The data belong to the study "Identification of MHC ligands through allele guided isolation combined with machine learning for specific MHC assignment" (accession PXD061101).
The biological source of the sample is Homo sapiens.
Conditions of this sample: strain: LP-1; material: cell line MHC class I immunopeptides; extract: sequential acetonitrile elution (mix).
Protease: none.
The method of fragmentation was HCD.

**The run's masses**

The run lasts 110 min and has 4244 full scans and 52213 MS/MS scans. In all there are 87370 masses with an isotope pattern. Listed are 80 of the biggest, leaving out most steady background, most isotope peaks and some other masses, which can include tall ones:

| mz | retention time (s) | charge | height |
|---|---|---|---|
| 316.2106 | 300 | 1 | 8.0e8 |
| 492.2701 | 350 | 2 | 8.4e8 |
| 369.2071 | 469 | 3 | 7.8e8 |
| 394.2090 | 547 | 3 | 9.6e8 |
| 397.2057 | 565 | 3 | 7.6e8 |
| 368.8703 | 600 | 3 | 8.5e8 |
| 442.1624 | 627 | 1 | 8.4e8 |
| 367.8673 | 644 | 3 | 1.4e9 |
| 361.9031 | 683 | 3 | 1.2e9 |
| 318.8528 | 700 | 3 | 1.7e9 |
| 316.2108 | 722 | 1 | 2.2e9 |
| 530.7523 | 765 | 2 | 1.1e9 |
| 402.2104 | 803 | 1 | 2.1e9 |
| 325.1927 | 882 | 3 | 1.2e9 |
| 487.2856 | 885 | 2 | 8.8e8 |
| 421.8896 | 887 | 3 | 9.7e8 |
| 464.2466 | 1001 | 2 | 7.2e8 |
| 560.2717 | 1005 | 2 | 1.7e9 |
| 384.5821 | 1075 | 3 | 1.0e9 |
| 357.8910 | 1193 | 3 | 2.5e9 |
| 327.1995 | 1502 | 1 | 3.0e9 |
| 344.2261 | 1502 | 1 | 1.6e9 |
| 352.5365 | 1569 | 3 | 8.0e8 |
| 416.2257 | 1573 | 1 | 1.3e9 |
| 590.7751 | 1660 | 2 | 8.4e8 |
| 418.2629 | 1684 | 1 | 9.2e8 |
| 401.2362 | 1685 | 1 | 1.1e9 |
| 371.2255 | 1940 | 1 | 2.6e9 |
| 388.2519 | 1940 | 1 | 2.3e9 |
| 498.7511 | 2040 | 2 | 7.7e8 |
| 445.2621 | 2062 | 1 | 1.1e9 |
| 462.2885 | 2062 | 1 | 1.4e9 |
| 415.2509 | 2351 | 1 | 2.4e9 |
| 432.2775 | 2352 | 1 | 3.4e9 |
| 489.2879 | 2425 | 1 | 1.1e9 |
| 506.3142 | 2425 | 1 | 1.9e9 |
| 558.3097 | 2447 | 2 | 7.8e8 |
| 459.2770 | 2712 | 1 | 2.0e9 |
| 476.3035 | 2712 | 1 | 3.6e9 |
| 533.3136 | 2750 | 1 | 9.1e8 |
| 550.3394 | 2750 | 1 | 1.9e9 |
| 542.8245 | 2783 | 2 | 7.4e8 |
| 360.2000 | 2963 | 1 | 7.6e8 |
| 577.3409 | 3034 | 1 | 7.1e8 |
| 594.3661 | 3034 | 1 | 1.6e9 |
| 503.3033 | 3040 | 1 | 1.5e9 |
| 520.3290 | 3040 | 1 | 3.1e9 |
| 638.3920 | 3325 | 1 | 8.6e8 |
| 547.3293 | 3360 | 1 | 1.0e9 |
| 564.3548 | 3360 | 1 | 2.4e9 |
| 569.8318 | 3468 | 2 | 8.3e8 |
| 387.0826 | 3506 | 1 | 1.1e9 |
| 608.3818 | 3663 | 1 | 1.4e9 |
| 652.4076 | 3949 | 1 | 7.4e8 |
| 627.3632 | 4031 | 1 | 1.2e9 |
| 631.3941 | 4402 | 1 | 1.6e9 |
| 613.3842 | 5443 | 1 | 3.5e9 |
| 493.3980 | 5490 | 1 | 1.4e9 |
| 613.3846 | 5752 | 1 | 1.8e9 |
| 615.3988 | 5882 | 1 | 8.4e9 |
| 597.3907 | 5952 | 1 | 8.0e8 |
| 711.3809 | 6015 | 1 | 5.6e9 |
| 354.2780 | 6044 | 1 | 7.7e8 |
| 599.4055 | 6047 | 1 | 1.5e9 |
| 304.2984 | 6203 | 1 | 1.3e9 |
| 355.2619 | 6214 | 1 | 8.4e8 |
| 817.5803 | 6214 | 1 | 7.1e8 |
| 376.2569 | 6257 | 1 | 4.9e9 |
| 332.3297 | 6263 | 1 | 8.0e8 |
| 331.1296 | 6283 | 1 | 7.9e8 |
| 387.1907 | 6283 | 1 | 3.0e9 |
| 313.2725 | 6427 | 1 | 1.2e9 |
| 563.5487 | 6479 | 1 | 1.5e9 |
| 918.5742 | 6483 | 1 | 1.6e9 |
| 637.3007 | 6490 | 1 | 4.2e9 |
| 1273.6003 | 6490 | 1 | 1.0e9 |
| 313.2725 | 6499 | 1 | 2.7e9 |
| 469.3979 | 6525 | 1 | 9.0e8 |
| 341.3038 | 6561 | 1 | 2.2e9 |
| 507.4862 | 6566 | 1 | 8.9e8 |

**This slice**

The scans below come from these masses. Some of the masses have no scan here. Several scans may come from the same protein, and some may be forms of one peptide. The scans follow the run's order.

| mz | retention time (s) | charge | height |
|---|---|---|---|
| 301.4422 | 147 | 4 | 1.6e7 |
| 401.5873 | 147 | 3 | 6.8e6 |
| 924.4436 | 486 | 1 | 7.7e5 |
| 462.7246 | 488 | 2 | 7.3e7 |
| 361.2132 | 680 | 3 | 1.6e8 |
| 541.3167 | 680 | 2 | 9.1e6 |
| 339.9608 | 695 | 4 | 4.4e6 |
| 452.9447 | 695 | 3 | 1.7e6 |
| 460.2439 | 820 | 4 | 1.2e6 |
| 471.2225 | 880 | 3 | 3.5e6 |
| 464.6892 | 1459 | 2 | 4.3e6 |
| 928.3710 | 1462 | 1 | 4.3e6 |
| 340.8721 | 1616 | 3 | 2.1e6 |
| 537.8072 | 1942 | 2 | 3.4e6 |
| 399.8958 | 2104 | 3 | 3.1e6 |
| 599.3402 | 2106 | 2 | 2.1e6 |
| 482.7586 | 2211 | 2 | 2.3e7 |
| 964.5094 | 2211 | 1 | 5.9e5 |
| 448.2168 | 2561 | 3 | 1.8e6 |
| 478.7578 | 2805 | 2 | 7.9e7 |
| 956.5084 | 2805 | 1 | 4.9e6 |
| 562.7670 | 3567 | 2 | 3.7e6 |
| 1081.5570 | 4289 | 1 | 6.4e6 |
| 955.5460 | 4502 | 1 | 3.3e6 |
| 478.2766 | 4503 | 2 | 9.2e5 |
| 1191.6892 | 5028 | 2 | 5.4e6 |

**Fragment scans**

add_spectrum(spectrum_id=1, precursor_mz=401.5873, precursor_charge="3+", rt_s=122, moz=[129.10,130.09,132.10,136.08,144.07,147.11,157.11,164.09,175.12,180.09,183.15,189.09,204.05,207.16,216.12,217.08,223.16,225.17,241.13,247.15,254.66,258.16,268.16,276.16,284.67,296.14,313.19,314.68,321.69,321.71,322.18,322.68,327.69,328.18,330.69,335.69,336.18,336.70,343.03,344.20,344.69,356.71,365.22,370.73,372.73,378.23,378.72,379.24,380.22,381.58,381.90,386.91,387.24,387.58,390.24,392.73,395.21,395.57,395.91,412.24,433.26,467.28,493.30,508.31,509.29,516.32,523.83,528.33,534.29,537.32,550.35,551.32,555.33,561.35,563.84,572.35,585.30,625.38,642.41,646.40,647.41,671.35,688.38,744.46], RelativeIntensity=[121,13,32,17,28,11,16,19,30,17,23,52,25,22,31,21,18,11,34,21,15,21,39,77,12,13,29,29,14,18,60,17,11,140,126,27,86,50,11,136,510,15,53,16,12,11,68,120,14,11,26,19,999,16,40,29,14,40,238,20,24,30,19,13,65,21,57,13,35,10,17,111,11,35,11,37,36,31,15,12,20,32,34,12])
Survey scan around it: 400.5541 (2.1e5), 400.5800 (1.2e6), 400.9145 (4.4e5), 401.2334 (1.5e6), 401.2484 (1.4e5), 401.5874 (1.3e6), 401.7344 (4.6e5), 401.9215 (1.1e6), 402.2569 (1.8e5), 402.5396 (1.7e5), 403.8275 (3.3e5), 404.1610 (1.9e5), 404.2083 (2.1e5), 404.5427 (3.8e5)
Match: RIYKPLRTR
Confidence: highly likely, 90%
Source protein: Ribosome biogenesis protein BOP1 (BOP1, Q14137)
Fragment matches: 395.91 = parent-17^3 | 523.83 = y8^2 | 561.35 = b4 | 625.38 = y5-17 | 467.28 = y7^2 | 175.12 = y1 | 313.19 = y5-17^2 | 433.26 = b3 | 258.16 = y2-18 | 321.71 = y5^2 | 136.08 = Y immonium | 157.11 = y1-18 | 642.41 = y5 | 528.33 = y4-17

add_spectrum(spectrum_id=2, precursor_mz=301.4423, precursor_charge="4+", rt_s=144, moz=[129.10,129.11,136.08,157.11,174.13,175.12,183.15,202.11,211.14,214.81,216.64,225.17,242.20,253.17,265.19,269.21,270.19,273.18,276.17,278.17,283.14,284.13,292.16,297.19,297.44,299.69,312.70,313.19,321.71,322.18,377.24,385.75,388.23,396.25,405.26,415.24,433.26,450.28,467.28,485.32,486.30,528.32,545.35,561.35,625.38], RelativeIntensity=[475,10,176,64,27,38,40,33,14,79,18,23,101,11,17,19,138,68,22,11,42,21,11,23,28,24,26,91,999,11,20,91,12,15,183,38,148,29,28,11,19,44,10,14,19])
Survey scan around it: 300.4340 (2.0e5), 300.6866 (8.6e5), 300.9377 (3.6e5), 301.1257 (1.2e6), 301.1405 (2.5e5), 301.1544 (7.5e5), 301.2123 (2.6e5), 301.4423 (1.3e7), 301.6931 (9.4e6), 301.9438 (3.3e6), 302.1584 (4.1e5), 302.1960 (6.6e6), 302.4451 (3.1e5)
The same neutral mass as scan 1, in a different charge state and at about the same time. The peaks in common include scan 1's b3, b4, y1, y5^2 and y7^2.
Match: RIYKPLRTR
Confidence: almost certain, 99%
Source protein: Ribosome biogenesis protein BOP1 (BOP1, Q14137)
Fragment matches: 321.71 = y5^2 | 405.26 = a3 | 136.08 = Y immonium | 433.26 = b3 | 270.19 = b2 | 242.20 = a2 | 313.19 = y5-17^2 | 385.75 = y6^2 | 214.81 = y5^3 | 273.18 = y4^2 | 157.11 = y1-18 | 528.32 = y4-17 | 183.15 = int. PL-28 | 175.12 = y1 | 415.24 = b3-18 | 297.44 = parent-17^4+i | 467.28 = y7^2 | 312.70 = y5-18^2 | 297.19 = parent-17^4 | 276.17 = y2 | 377.24 = b6-18^2 | 625.38 = y5-17 | 216.64 = y3^2 | 211.14 = int. PL | 561.35 = b4 | 292.16 = int. YK | 253.17 = b2-17 | 545.35 = y4

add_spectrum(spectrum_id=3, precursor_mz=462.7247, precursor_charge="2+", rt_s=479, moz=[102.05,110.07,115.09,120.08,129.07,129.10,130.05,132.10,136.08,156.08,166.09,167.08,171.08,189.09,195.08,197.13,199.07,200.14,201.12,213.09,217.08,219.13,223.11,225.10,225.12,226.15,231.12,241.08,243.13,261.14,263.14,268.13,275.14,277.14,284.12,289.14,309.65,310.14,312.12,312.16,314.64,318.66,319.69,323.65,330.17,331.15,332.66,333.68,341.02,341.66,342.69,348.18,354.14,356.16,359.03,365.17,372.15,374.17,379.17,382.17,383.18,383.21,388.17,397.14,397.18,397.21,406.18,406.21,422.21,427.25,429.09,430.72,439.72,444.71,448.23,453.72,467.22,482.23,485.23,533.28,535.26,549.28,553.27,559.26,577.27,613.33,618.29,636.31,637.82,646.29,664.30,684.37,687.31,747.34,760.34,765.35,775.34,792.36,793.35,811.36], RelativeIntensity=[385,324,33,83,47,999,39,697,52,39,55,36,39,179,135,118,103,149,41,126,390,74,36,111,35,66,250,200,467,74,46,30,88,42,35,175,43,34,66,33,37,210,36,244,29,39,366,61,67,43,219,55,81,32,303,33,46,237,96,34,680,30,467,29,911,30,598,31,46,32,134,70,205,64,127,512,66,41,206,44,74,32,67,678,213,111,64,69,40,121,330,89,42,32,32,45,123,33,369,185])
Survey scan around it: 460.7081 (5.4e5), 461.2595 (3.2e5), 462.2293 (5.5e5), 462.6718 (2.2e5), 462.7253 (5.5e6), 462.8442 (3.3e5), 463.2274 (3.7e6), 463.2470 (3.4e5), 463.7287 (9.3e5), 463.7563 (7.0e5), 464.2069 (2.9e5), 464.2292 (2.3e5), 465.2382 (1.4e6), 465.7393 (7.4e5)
Match: (-17.03)-QEAKHSEL
Confidence: almost certain, 99%
Source protein: Protein UXT (UXT, Q9UBK9)
Fragment matches: 397.18 = b7^2 | 132.10 = y1 | 559.26 = b5-18 | 453.72 = parent-18^2 | 388.17 = b7-18^2 | 243.13 = y2-18 | 217.08 = int. SE | 102.05 = E immonium | 793.35 = b7 | 332.66 = b6^2 | 664.30 = b6 | 110.07 = H immonium | 323.65 = b6-18^2 | 342.69 = y6^2 | 577.27 = b5 | 485.23 = y4 | 241.08 = b2 | 189.09 = int. SE-28 | 289.14 = b5^2 | 200.14 = int. AK | 213.09 = a2 | 775.34 = b7-18 | 646.29 = b6-18 | 613.33 = y5 | 225.10 = int. HS | 199.07 = int. SE-18 | 684.37 = y6 | 354.14 = int. HSE | 261.14 = y2 | 636.31 = a6 | 312.12 = b3 | 467.22 = y4-18 | 333.68 = y6-18^2 | 348.18 = y3 | 422.21 = b4-18 | 765.35 = a7 | 482.23 = int. KHSE | 284.12 = a3 | 549.28 = a5 | 330.17 = y3-18

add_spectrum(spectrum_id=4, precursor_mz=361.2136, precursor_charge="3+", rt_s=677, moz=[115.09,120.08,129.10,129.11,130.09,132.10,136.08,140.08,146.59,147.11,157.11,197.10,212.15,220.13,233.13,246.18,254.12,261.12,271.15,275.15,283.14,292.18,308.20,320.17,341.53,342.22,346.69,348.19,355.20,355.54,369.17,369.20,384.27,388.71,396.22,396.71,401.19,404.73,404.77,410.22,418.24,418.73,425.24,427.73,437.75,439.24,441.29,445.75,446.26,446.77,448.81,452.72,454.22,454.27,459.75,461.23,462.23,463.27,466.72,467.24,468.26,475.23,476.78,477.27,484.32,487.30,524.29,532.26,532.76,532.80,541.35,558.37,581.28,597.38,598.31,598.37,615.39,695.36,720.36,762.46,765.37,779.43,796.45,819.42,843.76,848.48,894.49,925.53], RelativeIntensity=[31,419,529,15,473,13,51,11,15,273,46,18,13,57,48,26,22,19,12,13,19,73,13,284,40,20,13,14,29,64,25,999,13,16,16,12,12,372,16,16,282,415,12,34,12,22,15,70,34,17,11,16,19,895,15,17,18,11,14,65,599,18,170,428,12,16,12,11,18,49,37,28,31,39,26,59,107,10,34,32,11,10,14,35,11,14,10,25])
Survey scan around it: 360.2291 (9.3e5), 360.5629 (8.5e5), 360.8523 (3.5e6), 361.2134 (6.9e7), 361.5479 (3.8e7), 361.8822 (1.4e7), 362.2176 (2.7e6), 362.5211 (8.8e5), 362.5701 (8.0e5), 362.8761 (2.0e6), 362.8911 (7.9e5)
Match: RYFGGRVVK
Confidence: almost certain, 99%
Source protein: Splicing factor 45 (RBM17, Q96I25)
Fragment matches: 369.20 = b6^2 | 468.26 = b8^2 | 129.10 = y1-18 | 130.09 = y1-17 | 120.08 = F immonium | 418.73 = b7^2 | 320.17 = b2 | 147.11 = y1 | 615.39 = y6 | 292.18 = a2 | 467.24 = b3 | 355.54 = parent-17^3 | 598.37 = y6-17 | 136.08 = Y immonium | 541.35 = y5-17 | 819.42 = b7-17 | 720.36 = b6-17 | 762.46 = y7 | 581.28 = b5 | 558.37 = y5 | 246.18 = y2 | 925.53 = y8 | 439.24 = a3 | 254.12 = b4-17^2 | 410.22 = b7-17^2 | 459.75 = b8-17^2 | 308.20 = y6^2 | 484.32 = y4-17 | 271.15 = int. GGR | 463.27 = y8^2

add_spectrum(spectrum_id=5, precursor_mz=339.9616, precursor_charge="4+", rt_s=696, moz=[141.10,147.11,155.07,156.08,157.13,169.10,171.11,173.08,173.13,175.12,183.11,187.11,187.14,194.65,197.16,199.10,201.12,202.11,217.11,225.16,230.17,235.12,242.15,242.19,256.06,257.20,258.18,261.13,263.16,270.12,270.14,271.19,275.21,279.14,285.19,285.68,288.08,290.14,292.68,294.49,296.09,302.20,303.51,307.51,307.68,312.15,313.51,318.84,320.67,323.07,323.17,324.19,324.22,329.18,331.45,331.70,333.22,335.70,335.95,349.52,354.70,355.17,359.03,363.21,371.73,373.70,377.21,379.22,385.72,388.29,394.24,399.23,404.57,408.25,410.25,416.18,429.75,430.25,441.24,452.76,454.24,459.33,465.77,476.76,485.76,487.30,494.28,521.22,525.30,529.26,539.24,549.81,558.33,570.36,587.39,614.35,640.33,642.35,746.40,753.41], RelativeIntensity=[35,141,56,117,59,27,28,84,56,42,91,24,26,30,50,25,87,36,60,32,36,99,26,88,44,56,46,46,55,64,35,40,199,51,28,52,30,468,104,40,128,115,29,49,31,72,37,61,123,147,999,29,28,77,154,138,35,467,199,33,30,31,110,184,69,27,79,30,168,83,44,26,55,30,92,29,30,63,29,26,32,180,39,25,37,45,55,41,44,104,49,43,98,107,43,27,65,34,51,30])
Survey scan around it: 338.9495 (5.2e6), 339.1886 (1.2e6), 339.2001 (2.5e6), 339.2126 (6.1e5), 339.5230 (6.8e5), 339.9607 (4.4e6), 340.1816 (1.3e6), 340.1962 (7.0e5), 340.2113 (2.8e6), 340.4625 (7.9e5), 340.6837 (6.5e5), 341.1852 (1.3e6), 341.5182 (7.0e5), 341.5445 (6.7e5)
Match: KLKGDDLQAIKK
Confidence: almost certain, 99%
Source protein: Heterogeneous nuclear ribonucleoproteins C1/C2 (HNRNPC, P07910)
Fragment matches: 335.70 = parent-17^4 | 275.21 = y2 | 335.95 = parent-17^4+i | 459.33 = y4 | 385.72 = b7^2 | 147.11 = y1 | 320.67 = b6-17^2 | 570.36 = y5-17 | 558.33 = y10^2 | 410.25 = y11^3 | 242.19 = b2 | 388.29 = y3 | 377.21 = b7-17^2 | 329.18 = b6^2 | 640.33 = b6-17 | 257.20 = y2-18 | 263.16 = b5-17^2 | 494.28 = y9^2 | 285.68 = y5-17^2 | 258.18 = y2-17 | 525.30 = b5-17 | 587.39 = y5 | 549.81 = y10-17^2 | 465.77 = y8^2 | 485.76 = y9-17^2 | 230.17 = y4^2 | 225.16 = b2-17 | 194.65 = y3^2 | 408.25 = y7^2 | 753.41 = b7-17 | 288.08 = int. GDD | 416.18 = int. KGDD | 441.24 = b8-17^2 | 476.76 = b9-17^2

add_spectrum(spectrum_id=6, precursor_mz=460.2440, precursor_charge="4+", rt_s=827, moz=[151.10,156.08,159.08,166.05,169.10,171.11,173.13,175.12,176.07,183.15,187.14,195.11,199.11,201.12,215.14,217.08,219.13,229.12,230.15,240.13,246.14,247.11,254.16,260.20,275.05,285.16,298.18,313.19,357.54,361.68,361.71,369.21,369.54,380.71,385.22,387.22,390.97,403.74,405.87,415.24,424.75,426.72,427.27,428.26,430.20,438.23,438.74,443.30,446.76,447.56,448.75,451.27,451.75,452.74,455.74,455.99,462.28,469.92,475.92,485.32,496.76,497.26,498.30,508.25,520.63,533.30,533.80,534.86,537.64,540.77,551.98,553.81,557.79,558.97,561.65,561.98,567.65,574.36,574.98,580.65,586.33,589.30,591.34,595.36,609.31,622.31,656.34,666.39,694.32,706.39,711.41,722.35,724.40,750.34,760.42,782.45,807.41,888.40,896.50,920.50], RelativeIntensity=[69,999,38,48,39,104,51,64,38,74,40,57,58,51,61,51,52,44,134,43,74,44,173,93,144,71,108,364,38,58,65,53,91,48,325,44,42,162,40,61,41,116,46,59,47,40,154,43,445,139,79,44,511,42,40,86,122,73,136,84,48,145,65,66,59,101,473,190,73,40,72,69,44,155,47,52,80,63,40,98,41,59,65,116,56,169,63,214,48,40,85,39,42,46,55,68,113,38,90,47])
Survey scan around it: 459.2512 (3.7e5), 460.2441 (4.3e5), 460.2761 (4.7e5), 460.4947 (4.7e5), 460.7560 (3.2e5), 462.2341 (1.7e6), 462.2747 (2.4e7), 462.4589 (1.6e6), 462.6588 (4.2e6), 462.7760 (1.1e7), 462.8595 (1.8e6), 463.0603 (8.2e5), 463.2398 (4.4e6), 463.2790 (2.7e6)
Match: YDERSVHKVEPITKH
Confidence: almost certain, 99%
Source protein: Proteasome subunit alpha type-2 (PSMA2, P25787)
Fragment matches: 156.08 = y1 | 385.22 = y3 | 622.31 = b10^2 | 558.97 = y14^3 | 447.56 = b11^3 | 595.36 = y5 | 298.18 = y5^2 | 455.99 = parent-17^4 | 508.25 = b8^2 | 498.30 = y4 | 520.63 = y13^3 | 750.34 = b6 | 557.79 = b9^2 | 724.40 = y6 | 455.74 = parent-18^4 | 706.39 = y6-18 | 722.35 = a6

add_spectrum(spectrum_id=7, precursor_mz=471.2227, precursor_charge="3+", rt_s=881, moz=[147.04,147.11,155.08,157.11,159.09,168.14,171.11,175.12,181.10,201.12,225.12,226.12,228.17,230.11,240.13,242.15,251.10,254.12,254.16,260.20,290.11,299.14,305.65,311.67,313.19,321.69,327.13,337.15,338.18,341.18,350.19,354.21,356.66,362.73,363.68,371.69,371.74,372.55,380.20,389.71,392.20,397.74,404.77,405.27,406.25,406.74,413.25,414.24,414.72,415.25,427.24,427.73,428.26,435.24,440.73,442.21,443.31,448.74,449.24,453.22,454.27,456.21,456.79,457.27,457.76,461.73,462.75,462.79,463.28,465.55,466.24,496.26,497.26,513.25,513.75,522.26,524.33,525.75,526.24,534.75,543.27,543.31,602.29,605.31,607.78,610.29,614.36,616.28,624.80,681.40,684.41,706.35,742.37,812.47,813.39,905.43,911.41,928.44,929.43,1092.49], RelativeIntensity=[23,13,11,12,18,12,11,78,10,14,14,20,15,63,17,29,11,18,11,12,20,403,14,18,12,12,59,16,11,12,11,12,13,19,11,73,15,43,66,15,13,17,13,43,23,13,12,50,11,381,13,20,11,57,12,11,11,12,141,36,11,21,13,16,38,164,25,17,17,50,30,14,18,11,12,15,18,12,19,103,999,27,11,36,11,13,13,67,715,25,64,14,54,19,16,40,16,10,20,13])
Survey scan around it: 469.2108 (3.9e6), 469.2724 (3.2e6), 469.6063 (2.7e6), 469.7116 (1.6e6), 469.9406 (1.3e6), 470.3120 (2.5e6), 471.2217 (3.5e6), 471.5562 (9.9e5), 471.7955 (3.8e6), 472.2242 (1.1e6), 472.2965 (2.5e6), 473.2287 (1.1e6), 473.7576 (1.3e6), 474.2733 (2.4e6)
Match: YYYYHRQYR
Confidence: almost certain, 99%
Source protein: NADH dehydrogenase [ubiquinone] 1 beta subcomplex subunit 10 (NDUFB10, O96000)
Fragment matches: 543.27 = y7^2 | 624.80 = y8^2 | 299.14 = a2 | 461.73 = y6^2 | 534.75 = y7-17^2 | 175.12 = y1 | 371.69 = y5-17^2 | 616.28 = y8-17^2 | 380.20 = y5^2 | 327.13 = b2 | 742.37 = y5-17 | 465.55 = parent-17^3 | 905.43 = y6-17 | 605.31 = y4-17 | 453.22 = y6-17^2 | 466.24 = y3 | 311.67 = y4^2 | 157.11 = y1-18 | 338.18 = y2

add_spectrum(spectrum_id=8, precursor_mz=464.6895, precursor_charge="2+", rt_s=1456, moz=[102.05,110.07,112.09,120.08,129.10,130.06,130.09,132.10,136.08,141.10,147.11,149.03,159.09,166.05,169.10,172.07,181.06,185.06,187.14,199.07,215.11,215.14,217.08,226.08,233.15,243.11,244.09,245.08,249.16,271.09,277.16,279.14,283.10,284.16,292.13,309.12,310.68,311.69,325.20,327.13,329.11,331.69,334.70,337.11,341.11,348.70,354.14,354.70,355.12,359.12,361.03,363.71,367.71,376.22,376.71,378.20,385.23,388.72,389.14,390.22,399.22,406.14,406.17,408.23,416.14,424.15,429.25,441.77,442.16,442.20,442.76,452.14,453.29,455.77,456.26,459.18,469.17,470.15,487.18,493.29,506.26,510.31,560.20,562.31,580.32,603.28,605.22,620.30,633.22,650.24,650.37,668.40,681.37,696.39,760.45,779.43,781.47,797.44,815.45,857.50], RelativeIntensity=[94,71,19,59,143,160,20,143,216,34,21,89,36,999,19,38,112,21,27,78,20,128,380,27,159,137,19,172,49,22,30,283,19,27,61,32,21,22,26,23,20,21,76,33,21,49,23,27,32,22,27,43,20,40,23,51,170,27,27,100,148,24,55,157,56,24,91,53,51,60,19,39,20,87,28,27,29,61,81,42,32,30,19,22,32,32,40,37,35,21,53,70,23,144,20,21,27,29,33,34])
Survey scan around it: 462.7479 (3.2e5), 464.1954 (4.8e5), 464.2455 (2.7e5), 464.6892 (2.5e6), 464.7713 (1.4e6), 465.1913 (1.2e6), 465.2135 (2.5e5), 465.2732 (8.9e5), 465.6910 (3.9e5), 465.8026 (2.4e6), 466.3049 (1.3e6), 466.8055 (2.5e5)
Match: DENGAYLM(+15.99)
Confidence: almost certain, 99%
Source protein: Serine hydroxymethyltransferase, cytosolic (SHMT1, P34896)
Fragment matches: 166.05 = y1 | 217.08 = a2 | 279.14 = y2 | 136.08 = Y immonium | 245.08 = b2 | 243.11 = int. NGA | 215.14 = y2-64 | 102.05 = E immonium | 487.18 = b5 | 292.13 = int. GAY | 470.15 = b5-17 | 442.20 = y3 | 416.14 = b4 | 406.17 = int. NGAY | 378.20 = y3-64 | 620.30 = y6-64 | 633.22 = b6-17 | 506.26 = y5-64 | 469.17 = b5-18 | 459.18 = a5 | 359.12 = b3 | 341.11 = b3-18 | 650.24 = b6

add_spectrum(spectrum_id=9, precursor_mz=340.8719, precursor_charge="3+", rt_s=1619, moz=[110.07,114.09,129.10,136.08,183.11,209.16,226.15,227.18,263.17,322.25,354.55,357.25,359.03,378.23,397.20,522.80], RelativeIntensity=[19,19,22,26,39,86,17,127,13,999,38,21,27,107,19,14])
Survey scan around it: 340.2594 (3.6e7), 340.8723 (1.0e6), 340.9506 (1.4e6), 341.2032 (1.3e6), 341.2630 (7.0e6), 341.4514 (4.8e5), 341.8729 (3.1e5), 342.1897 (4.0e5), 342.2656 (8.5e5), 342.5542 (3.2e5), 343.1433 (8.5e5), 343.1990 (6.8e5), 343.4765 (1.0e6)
Match: KMHVPAPKL
Confidence: highly likely, 90%
Source protein: Ribosome biogenesis protein BOP1 (BOP1, Q14137)
Fragment matches: 357.25 = y3 | 114.09 = y1-18 | 110.07 = H immonium | 397.20 = b3 | 263.17 = y5^2

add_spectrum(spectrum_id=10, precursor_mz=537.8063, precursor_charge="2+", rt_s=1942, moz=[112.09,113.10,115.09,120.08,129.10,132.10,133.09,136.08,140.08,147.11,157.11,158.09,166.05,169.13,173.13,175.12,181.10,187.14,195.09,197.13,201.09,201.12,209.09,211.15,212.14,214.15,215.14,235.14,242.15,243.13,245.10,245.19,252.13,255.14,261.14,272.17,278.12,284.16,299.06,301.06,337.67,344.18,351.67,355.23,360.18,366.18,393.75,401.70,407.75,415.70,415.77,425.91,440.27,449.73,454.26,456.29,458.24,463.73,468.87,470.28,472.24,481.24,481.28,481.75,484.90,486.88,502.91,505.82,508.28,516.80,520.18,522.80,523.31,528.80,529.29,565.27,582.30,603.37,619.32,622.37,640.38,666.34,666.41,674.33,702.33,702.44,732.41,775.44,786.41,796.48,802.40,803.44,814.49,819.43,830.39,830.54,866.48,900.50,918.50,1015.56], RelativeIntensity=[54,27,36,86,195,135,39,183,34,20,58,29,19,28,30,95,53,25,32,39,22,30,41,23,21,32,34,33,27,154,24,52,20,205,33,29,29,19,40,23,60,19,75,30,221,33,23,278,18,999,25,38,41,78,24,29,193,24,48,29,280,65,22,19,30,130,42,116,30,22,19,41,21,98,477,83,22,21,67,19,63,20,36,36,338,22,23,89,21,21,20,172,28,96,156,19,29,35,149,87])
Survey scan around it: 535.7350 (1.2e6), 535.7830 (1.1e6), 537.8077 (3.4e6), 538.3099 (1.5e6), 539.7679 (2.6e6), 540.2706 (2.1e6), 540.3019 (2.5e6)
Match: RVSLPSYPR
Confidence: almost certain, 99%
Source protein: Neurocan core protein (NCAN, O14594)
Fragment matches: 529.29 = parent-17^2 | 255.14 = y2-17 | 136.08 = Y immonium | 803.44 = b7 | 918.50 = y8 | 528.80 = parent-18^2 | 819.43 = y7 | 175.12 = y1 | 775.44 = a7 | 619.32 = y5 | 640.38 = b6 | 157.11 = y1-18 | 112.09 = R-17 immonium | 900.50 = b8 | 456.29 = b4 | 272.17 = y2 | 158.09 = y1-17 | 732.41 = y6 | 786.41 = b7-17 | 622.37 = b6-18

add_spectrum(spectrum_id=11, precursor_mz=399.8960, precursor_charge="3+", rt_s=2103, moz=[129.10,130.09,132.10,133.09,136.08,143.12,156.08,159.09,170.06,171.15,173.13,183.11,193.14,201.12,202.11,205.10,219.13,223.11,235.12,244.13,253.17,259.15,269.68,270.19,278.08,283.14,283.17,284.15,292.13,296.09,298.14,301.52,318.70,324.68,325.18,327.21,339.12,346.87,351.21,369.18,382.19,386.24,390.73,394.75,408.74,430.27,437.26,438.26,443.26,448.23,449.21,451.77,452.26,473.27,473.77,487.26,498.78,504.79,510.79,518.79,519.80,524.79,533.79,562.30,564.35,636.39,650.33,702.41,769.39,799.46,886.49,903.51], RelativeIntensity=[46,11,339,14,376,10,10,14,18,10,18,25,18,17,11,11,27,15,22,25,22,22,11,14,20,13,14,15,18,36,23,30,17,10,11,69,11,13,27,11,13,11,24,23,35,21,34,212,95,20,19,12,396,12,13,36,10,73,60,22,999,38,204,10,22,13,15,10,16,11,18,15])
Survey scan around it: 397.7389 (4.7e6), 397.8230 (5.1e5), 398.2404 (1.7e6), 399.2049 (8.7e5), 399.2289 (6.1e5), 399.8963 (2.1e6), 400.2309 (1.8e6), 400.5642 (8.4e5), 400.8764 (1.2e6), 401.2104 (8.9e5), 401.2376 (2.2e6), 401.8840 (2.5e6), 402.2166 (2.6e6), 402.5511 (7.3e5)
Match: LRQVRYSYL
Confidence: highly likely, 95%
Source protein: Zinc finger protein RFP (TRIM27, P14373)
Fragment matches: 452.26 = b7^2 | 136.08 = Y immonium | 132.10 = y1 | 533.79 = b8^2 | 443.26 = b7-18^2 | 327.21 = b5^2 | 524.79 = b8-18^2 | 408.74 = b6^2 | 253.17 = b2-17 | 886.49 = b7-17 | 318.70 = b5-17^2 | 903.51 = b7 | 270.19 = b2 | 636.39 = b5-17 | 799.46 = b6-17

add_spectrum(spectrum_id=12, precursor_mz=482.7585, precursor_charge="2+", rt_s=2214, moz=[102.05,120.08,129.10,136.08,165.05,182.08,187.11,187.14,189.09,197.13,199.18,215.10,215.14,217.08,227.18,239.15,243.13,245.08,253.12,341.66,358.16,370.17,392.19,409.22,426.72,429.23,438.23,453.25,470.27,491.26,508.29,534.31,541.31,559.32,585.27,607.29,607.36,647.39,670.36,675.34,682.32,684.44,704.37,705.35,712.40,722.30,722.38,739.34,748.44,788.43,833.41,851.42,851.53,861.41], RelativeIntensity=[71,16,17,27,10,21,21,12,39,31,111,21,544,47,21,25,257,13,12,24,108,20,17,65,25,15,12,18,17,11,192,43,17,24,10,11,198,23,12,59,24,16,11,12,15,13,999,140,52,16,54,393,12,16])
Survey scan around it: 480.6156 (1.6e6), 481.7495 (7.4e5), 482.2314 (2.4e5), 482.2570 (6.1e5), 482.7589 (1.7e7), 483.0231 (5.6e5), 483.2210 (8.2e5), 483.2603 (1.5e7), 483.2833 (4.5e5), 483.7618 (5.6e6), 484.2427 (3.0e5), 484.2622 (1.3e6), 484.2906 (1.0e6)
Match: LEDVVRAY
Confidence: almost certain, 99%
Source protein: Eukaryotic translation initiation factor 3 subunit A (EIF3A, Q14152)
Fragment matches: 722.38 = y6 | 215.14 = a2 | 851.42 = y7 | 243.13 = b2 | 607.36 = y5 | 508.29 = y4 | 358.16 = b3 | 102.05 = E immonium | 409.22 = y3 | 833.41 = y7-18 | 217.08 = int. ED-28 | 136.08 = Y immonium | 182.08 = y1 | 215.10 = int. DV | 187.11 = int. DV-28 | 470.27 = int. DVVR | 392.19 = y3-17 | 712.40 = b6 | 245.08 = int. ED | 253.12 = y2 | 705.35 = y6-17 | 704.37 = y6-18 | 491.26 = y4-17
Likely co-fragmented peptide: ILGPM(+15.99)FSGK [z=2] - 227.18 = b2 | 438.23 = y4 | 585.27 = y5 | 682.32 = y6 | 739.34 = y7

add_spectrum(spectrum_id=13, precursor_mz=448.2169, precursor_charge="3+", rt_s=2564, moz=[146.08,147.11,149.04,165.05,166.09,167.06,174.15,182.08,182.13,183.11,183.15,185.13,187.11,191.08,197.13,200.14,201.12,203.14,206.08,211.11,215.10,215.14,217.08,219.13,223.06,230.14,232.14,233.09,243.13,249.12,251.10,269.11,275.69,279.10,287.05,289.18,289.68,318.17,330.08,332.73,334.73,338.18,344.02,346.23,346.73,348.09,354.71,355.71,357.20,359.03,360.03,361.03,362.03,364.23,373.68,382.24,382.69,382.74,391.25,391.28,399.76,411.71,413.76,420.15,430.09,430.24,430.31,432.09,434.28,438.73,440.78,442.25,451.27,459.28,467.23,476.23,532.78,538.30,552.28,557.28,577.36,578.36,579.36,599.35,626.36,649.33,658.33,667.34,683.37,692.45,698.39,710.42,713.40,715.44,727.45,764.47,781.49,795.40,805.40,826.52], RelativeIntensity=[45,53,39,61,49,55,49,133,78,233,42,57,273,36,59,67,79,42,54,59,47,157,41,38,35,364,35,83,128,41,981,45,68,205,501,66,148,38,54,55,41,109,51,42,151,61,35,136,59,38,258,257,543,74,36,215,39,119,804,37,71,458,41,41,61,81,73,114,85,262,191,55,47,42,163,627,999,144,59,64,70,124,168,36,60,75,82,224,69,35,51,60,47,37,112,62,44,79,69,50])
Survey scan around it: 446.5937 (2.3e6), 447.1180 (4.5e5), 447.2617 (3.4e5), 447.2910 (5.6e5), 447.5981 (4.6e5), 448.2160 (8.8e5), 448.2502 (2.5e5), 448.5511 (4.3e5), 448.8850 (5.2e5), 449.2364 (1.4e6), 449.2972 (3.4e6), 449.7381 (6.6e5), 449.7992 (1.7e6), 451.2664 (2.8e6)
Match: DYLEFTDARGR
Confidence: almost certain, 99%
Source protein: Zinc finger ZZ-type and EF-hand domain-containing protein 1 (ZZEF1, O43149)
Fragment matches: 532.78 = y9^2 | 251.10 = a2 | 476.23 = y8^2 | 411.71 = y7^2 | 230.14 = y4^2 | 279.10 = b2 | 467.23 = y8-18^2 | 338.18 = y6^2 | 658.33 = y6-17 | 805.40 = y7-17 | 557.28 = y5-17 | 442.25 = y4-17 | 459.28 = y4 | 232.14 = y2

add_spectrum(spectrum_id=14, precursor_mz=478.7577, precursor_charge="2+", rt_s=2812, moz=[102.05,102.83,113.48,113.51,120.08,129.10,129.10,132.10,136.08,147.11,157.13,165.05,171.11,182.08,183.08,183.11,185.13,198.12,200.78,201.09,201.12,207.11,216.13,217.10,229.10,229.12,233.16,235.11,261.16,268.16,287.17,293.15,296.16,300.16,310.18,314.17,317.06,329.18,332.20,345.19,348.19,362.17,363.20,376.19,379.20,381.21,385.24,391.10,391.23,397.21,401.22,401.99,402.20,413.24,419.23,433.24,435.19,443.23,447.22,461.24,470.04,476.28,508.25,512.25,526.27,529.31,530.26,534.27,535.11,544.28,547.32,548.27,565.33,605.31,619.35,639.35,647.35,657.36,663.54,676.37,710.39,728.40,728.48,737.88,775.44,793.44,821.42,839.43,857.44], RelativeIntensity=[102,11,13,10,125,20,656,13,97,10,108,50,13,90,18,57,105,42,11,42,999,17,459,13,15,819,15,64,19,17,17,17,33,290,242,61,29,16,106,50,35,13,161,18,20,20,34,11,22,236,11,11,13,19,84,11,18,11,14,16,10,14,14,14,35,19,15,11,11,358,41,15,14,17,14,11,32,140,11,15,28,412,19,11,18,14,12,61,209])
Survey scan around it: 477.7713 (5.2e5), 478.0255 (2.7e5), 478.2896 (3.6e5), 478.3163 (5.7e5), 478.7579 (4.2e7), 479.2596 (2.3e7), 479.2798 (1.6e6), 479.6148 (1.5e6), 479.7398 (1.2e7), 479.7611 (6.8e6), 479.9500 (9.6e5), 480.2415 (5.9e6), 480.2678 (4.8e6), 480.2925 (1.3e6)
Match: VEAIFSKY
Confidence: almost certain, 99%
Source protein: Heterogeneous nuclear ribonucleoproteins C1/C2 (HNRNPC, P07910) (or a close relative)
Fragment matches: 201.12 = a2 | 229.12 = b2 | 216.13 = int. SK | 728.40 = y6 | 544.28 = y4 | 300.16 = b3 | 310.18 = y2 | 397.21 = y3 | 857.44 = y7 | 363.20 = int. FSK | 657.36 = y5 | 120.08 = F immonium | 157.13 = int. AI-28 | 332.20 = int. AIF | 185.13 = int. AI | 102.05 = E immonium | 136.08 = Y immonium | 182.08 = y1 | 419.23 = int. AIFS | 235.11 = int. FS | 839.43 = y7-18 | 314.17 = int. EAI | 345.19 = int. FSK-18 | 198.12 = int. SK-18 | 201.09 = int. EA | 526.27 = y4-18 | 348.19 = int. IFS | 385.24 = a4 | 296.16 = int. EAI-18 | 710.39 = y6-18 | 379.20 = y3-18 | 261.16 = int. IF | 413.24 = b4 | 183.08 = int. EA-18 | 207.11 = int. FS-28 | 293.15 = y2-17 | 329.18 = y5^2 | 461.24 = int. EAIF | 233.16 = int. IF-28 | 476.28 = int. IFSK | 217.10 = int. FS-18 | 639.35 = y5-18

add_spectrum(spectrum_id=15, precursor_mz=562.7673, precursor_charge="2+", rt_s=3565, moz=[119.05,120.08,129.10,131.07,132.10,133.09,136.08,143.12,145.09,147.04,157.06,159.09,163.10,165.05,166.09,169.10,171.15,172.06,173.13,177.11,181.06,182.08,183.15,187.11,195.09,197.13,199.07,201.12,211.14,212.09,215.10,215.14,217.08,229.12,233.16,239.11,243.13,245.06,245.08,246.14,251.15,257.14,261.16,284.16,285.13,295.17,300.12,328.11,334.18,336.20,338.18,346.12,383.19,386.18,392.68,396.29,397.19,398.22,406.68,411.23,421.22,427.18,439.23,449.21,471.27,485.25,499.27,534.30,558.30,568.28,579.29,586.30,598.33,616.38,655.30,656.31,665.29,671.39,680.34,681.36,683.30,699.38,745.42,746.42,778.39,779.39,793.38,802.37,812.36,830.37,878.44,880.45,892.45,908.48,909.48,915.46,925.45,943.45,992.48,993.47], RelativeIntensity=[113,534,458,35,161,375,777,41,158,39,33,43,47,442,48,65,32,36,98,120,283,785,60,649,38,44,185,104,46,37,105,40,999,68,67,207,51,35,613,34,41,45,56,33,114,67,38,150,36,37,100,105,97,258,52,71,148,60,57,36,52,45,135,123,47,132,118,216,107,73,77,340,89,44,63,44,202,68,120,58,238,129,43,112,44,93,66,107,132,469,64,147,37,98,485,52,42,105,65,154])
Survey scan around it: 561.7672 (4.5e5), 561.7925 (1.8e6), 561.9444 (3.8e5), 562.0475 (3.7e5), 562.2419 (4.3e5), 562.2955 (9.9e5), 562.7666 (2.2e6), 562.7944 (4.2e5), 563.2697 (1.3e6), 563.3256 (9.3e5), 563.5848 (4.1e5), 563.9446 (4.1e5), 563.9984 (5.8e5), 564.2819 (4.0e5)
Match: DETVTHFIY
Confidence: almost certain, 99%
Source protein: DNA topoisomerase 2-binding protein 1 (TOPBP1, Q92547)
Fragment matches: 217.08 = a2 | 182.08 = y1 | 136.08 = Y immonium | 245.08 = b2 | 120.08 = F immonium | 830.37 = b7 | 386.18 = int. THF | 683.30 = b6 | 665.29 = b6-18 | 328.11 = b3-18 | 880.45 = y7 | 439.23 = int. TVTH | 485.25 = int. VTHF | 812.36 = b7-18 | 680.34 = y5 | 499.27 = int. THFI | 802.37 = a7 | 943.45 = b8 | 346.12 = b3 | 338.18 = int. VTH | 579.29 = y4 | 295.17 = y2 | 655.30 = a6 | 398.22 = int. HFI | 406.68 = b7-18^2 | 915.46 = a8 | 427.18 = b4-18 | 925.45 = b8-18

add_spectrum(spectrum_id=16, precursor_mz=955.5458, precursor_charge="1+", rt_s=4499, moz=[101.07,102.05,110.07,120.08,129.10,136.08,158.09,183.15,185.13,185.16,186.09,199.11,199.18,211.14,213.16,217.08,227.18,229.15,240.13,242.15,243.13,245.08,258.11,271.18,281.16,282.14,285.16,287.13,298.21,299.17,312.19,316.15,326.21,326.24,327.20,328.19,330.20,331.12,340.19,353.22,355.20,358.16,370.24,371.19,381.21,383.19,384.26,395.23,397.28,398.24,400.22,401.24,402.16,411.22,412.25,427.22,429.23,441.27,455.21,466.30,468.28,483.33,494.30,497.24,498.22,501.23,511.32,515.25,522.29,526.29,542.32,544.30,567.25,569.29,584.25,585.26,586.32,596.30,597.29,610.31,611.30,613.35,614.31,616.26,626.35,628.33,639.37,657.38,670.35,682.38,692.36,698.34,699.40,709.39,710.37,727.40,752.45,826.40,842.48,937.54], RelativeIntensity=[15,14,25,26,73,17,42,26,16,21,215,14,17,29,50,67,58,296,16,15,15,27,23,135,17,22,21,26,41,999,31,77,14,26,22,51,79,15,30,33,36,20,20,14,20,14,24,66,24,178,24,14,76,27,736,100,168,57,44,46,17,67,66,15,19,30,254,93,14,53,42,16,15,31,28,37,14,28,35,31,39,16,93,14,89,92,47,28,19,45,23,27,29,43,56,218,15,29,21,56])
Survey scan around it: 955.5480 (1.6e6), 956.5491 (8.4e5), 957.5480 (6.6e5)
Match: NAILVDTPL
Confidence: almost certain, 99%
Source protein: V-type proton ATPase subunit d 1 (ATP6V0D1, P61421)
Fragment matches: 299.17 = b3 | 412.25 = b4 | 229.15 = y2 | 511.32 = b5 | 727.40 = b7 | 186.09 = b2 | 429.23 = int. LVDT | 271.18 = a3 | 427.22 = y4-18 | 626.35 = b6 | 330.20 = y3 | 316.15 = int. VDT | 483.33 = a5 | 217.08 = int. DT | 395.23 = b4-17 | 494.30 = b5-17 | 227.18 = int. IL | 441.27 = int. ILVD | 937.54 = parent-18 | 710.37 = b7-17 | 526.29 = y5-18 | 328.19 = int. LVD | 213.16 = int. LV | 639.37 = y6-18 | 709.39 = b7-18 | 158.09 = a2 | 298.21 = int. AIL | 312.19 = y3-18 | 699.40 = a7 | 211.14 = y2-18 | 657.38 = y6 | 326.24 = int. ILV | 384.26 = a4 | 397.28 = int. AILV | 185.16 = int. LV-28 | 199.18 = int. IL-28 | 544.30 = y5 | 185.13 = int. AI | 752.45 = y7-18 | 199.11 = int. TP

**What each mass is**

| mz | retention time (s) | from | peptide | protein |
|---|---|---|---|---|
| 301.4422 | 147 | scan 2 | RIYKPLRTR | BOP1 |
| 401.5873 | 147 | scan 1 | RIYKPLRTR | BOP1 |
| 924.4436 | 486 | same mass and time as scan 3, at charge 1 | (-17.03)-QEAKHSEL | UXT |
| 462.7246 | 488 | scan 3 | (-17.03)-QEAKHSEL | UXT |
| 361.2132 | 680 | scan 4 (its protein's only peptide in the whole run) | RYFGGRVVK | RBM17 (rests on one peptide) |
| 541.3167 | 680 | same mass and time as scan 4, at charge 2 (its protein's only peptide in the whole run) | RYFGGRVVK | RBM17 (rests on one peptide) |
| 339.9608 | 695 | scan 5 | KLKGDDLQAIKK | HNRNPC |
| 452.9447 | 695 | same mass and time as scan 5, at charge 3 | KLKGDDLQAIKK | HNRNPC |
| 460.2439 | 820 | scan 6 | YDERSVHKVEPITKH | PSMA2 |
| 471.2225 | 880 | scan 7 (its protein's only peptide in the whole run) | YYYYHRQYR | NDUFB10 (rests on one peptide) |
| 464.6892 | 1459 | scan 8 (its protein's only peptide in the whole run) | DENGAYLM(+15.99) | SHMT1 (rests on one peptide) |
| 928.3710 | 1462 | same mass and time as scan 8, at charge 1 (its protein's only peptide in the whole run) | DENGAYLM(+15.99) | SHMT1 (rests on one peptide) |
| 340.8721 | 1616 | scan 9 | KMHVPAPKL | BOP1 |
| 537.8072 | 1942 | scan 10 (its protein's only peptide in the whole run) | RVSLPSYPR | NCAN (rests on one peptide) |
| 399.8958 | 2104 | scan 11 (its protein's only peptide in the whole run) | LRQVRYSYL | TRIM27 (rests on one peptide) |
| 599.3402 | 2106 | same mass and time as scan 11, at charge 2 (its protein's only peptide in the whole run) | LRQVRYSYL | TRIM27 (rests on one peptide) |
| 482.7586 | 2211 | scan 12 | LEDVVRAY | EIF3A |
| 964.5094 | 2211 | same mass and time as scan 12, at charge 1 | LEDVVRAY | EIF3A |
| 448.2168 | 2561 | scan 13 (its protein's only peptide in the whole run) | DYLEFTDARGR | ZZEF1 (rests on one peptide) |
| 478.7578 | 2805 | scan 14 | VEAIFSKY | HNRNPC (or a close relative) |
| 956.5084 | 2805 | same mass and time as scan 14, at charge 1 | VEAIFSKY | HNRNPC (or a close relative) |
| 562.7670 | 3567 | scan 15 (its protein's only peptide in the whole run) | DETVTHFIY | TOPBP1 (rests on one peptide) |
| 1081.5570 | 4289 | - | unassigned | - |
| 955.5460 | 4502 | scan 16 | NAILVDTPL | ATP6V0D1 |
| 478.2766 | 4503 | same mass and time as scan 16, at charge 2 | NAILVDTPL | ATP6V0D1 |
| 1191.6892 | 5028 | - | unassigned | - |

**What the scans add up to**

- Scans 1, 2 and 9: 2 peptides of Ribosome biogenesis protein BOP1 (BOP1, Q14137). These scans cover residues 158-166 and 297-305 of its 746 residues.
- Scans 5 and 14: 2 peptides of Heterogeneous nuclear ribonucleoproteins C1/C2 (HNRNPC, P07910). These scans cover residues 33-40 and 187-198 of its 306 residues. 1 of the peptides could also come from a close relative.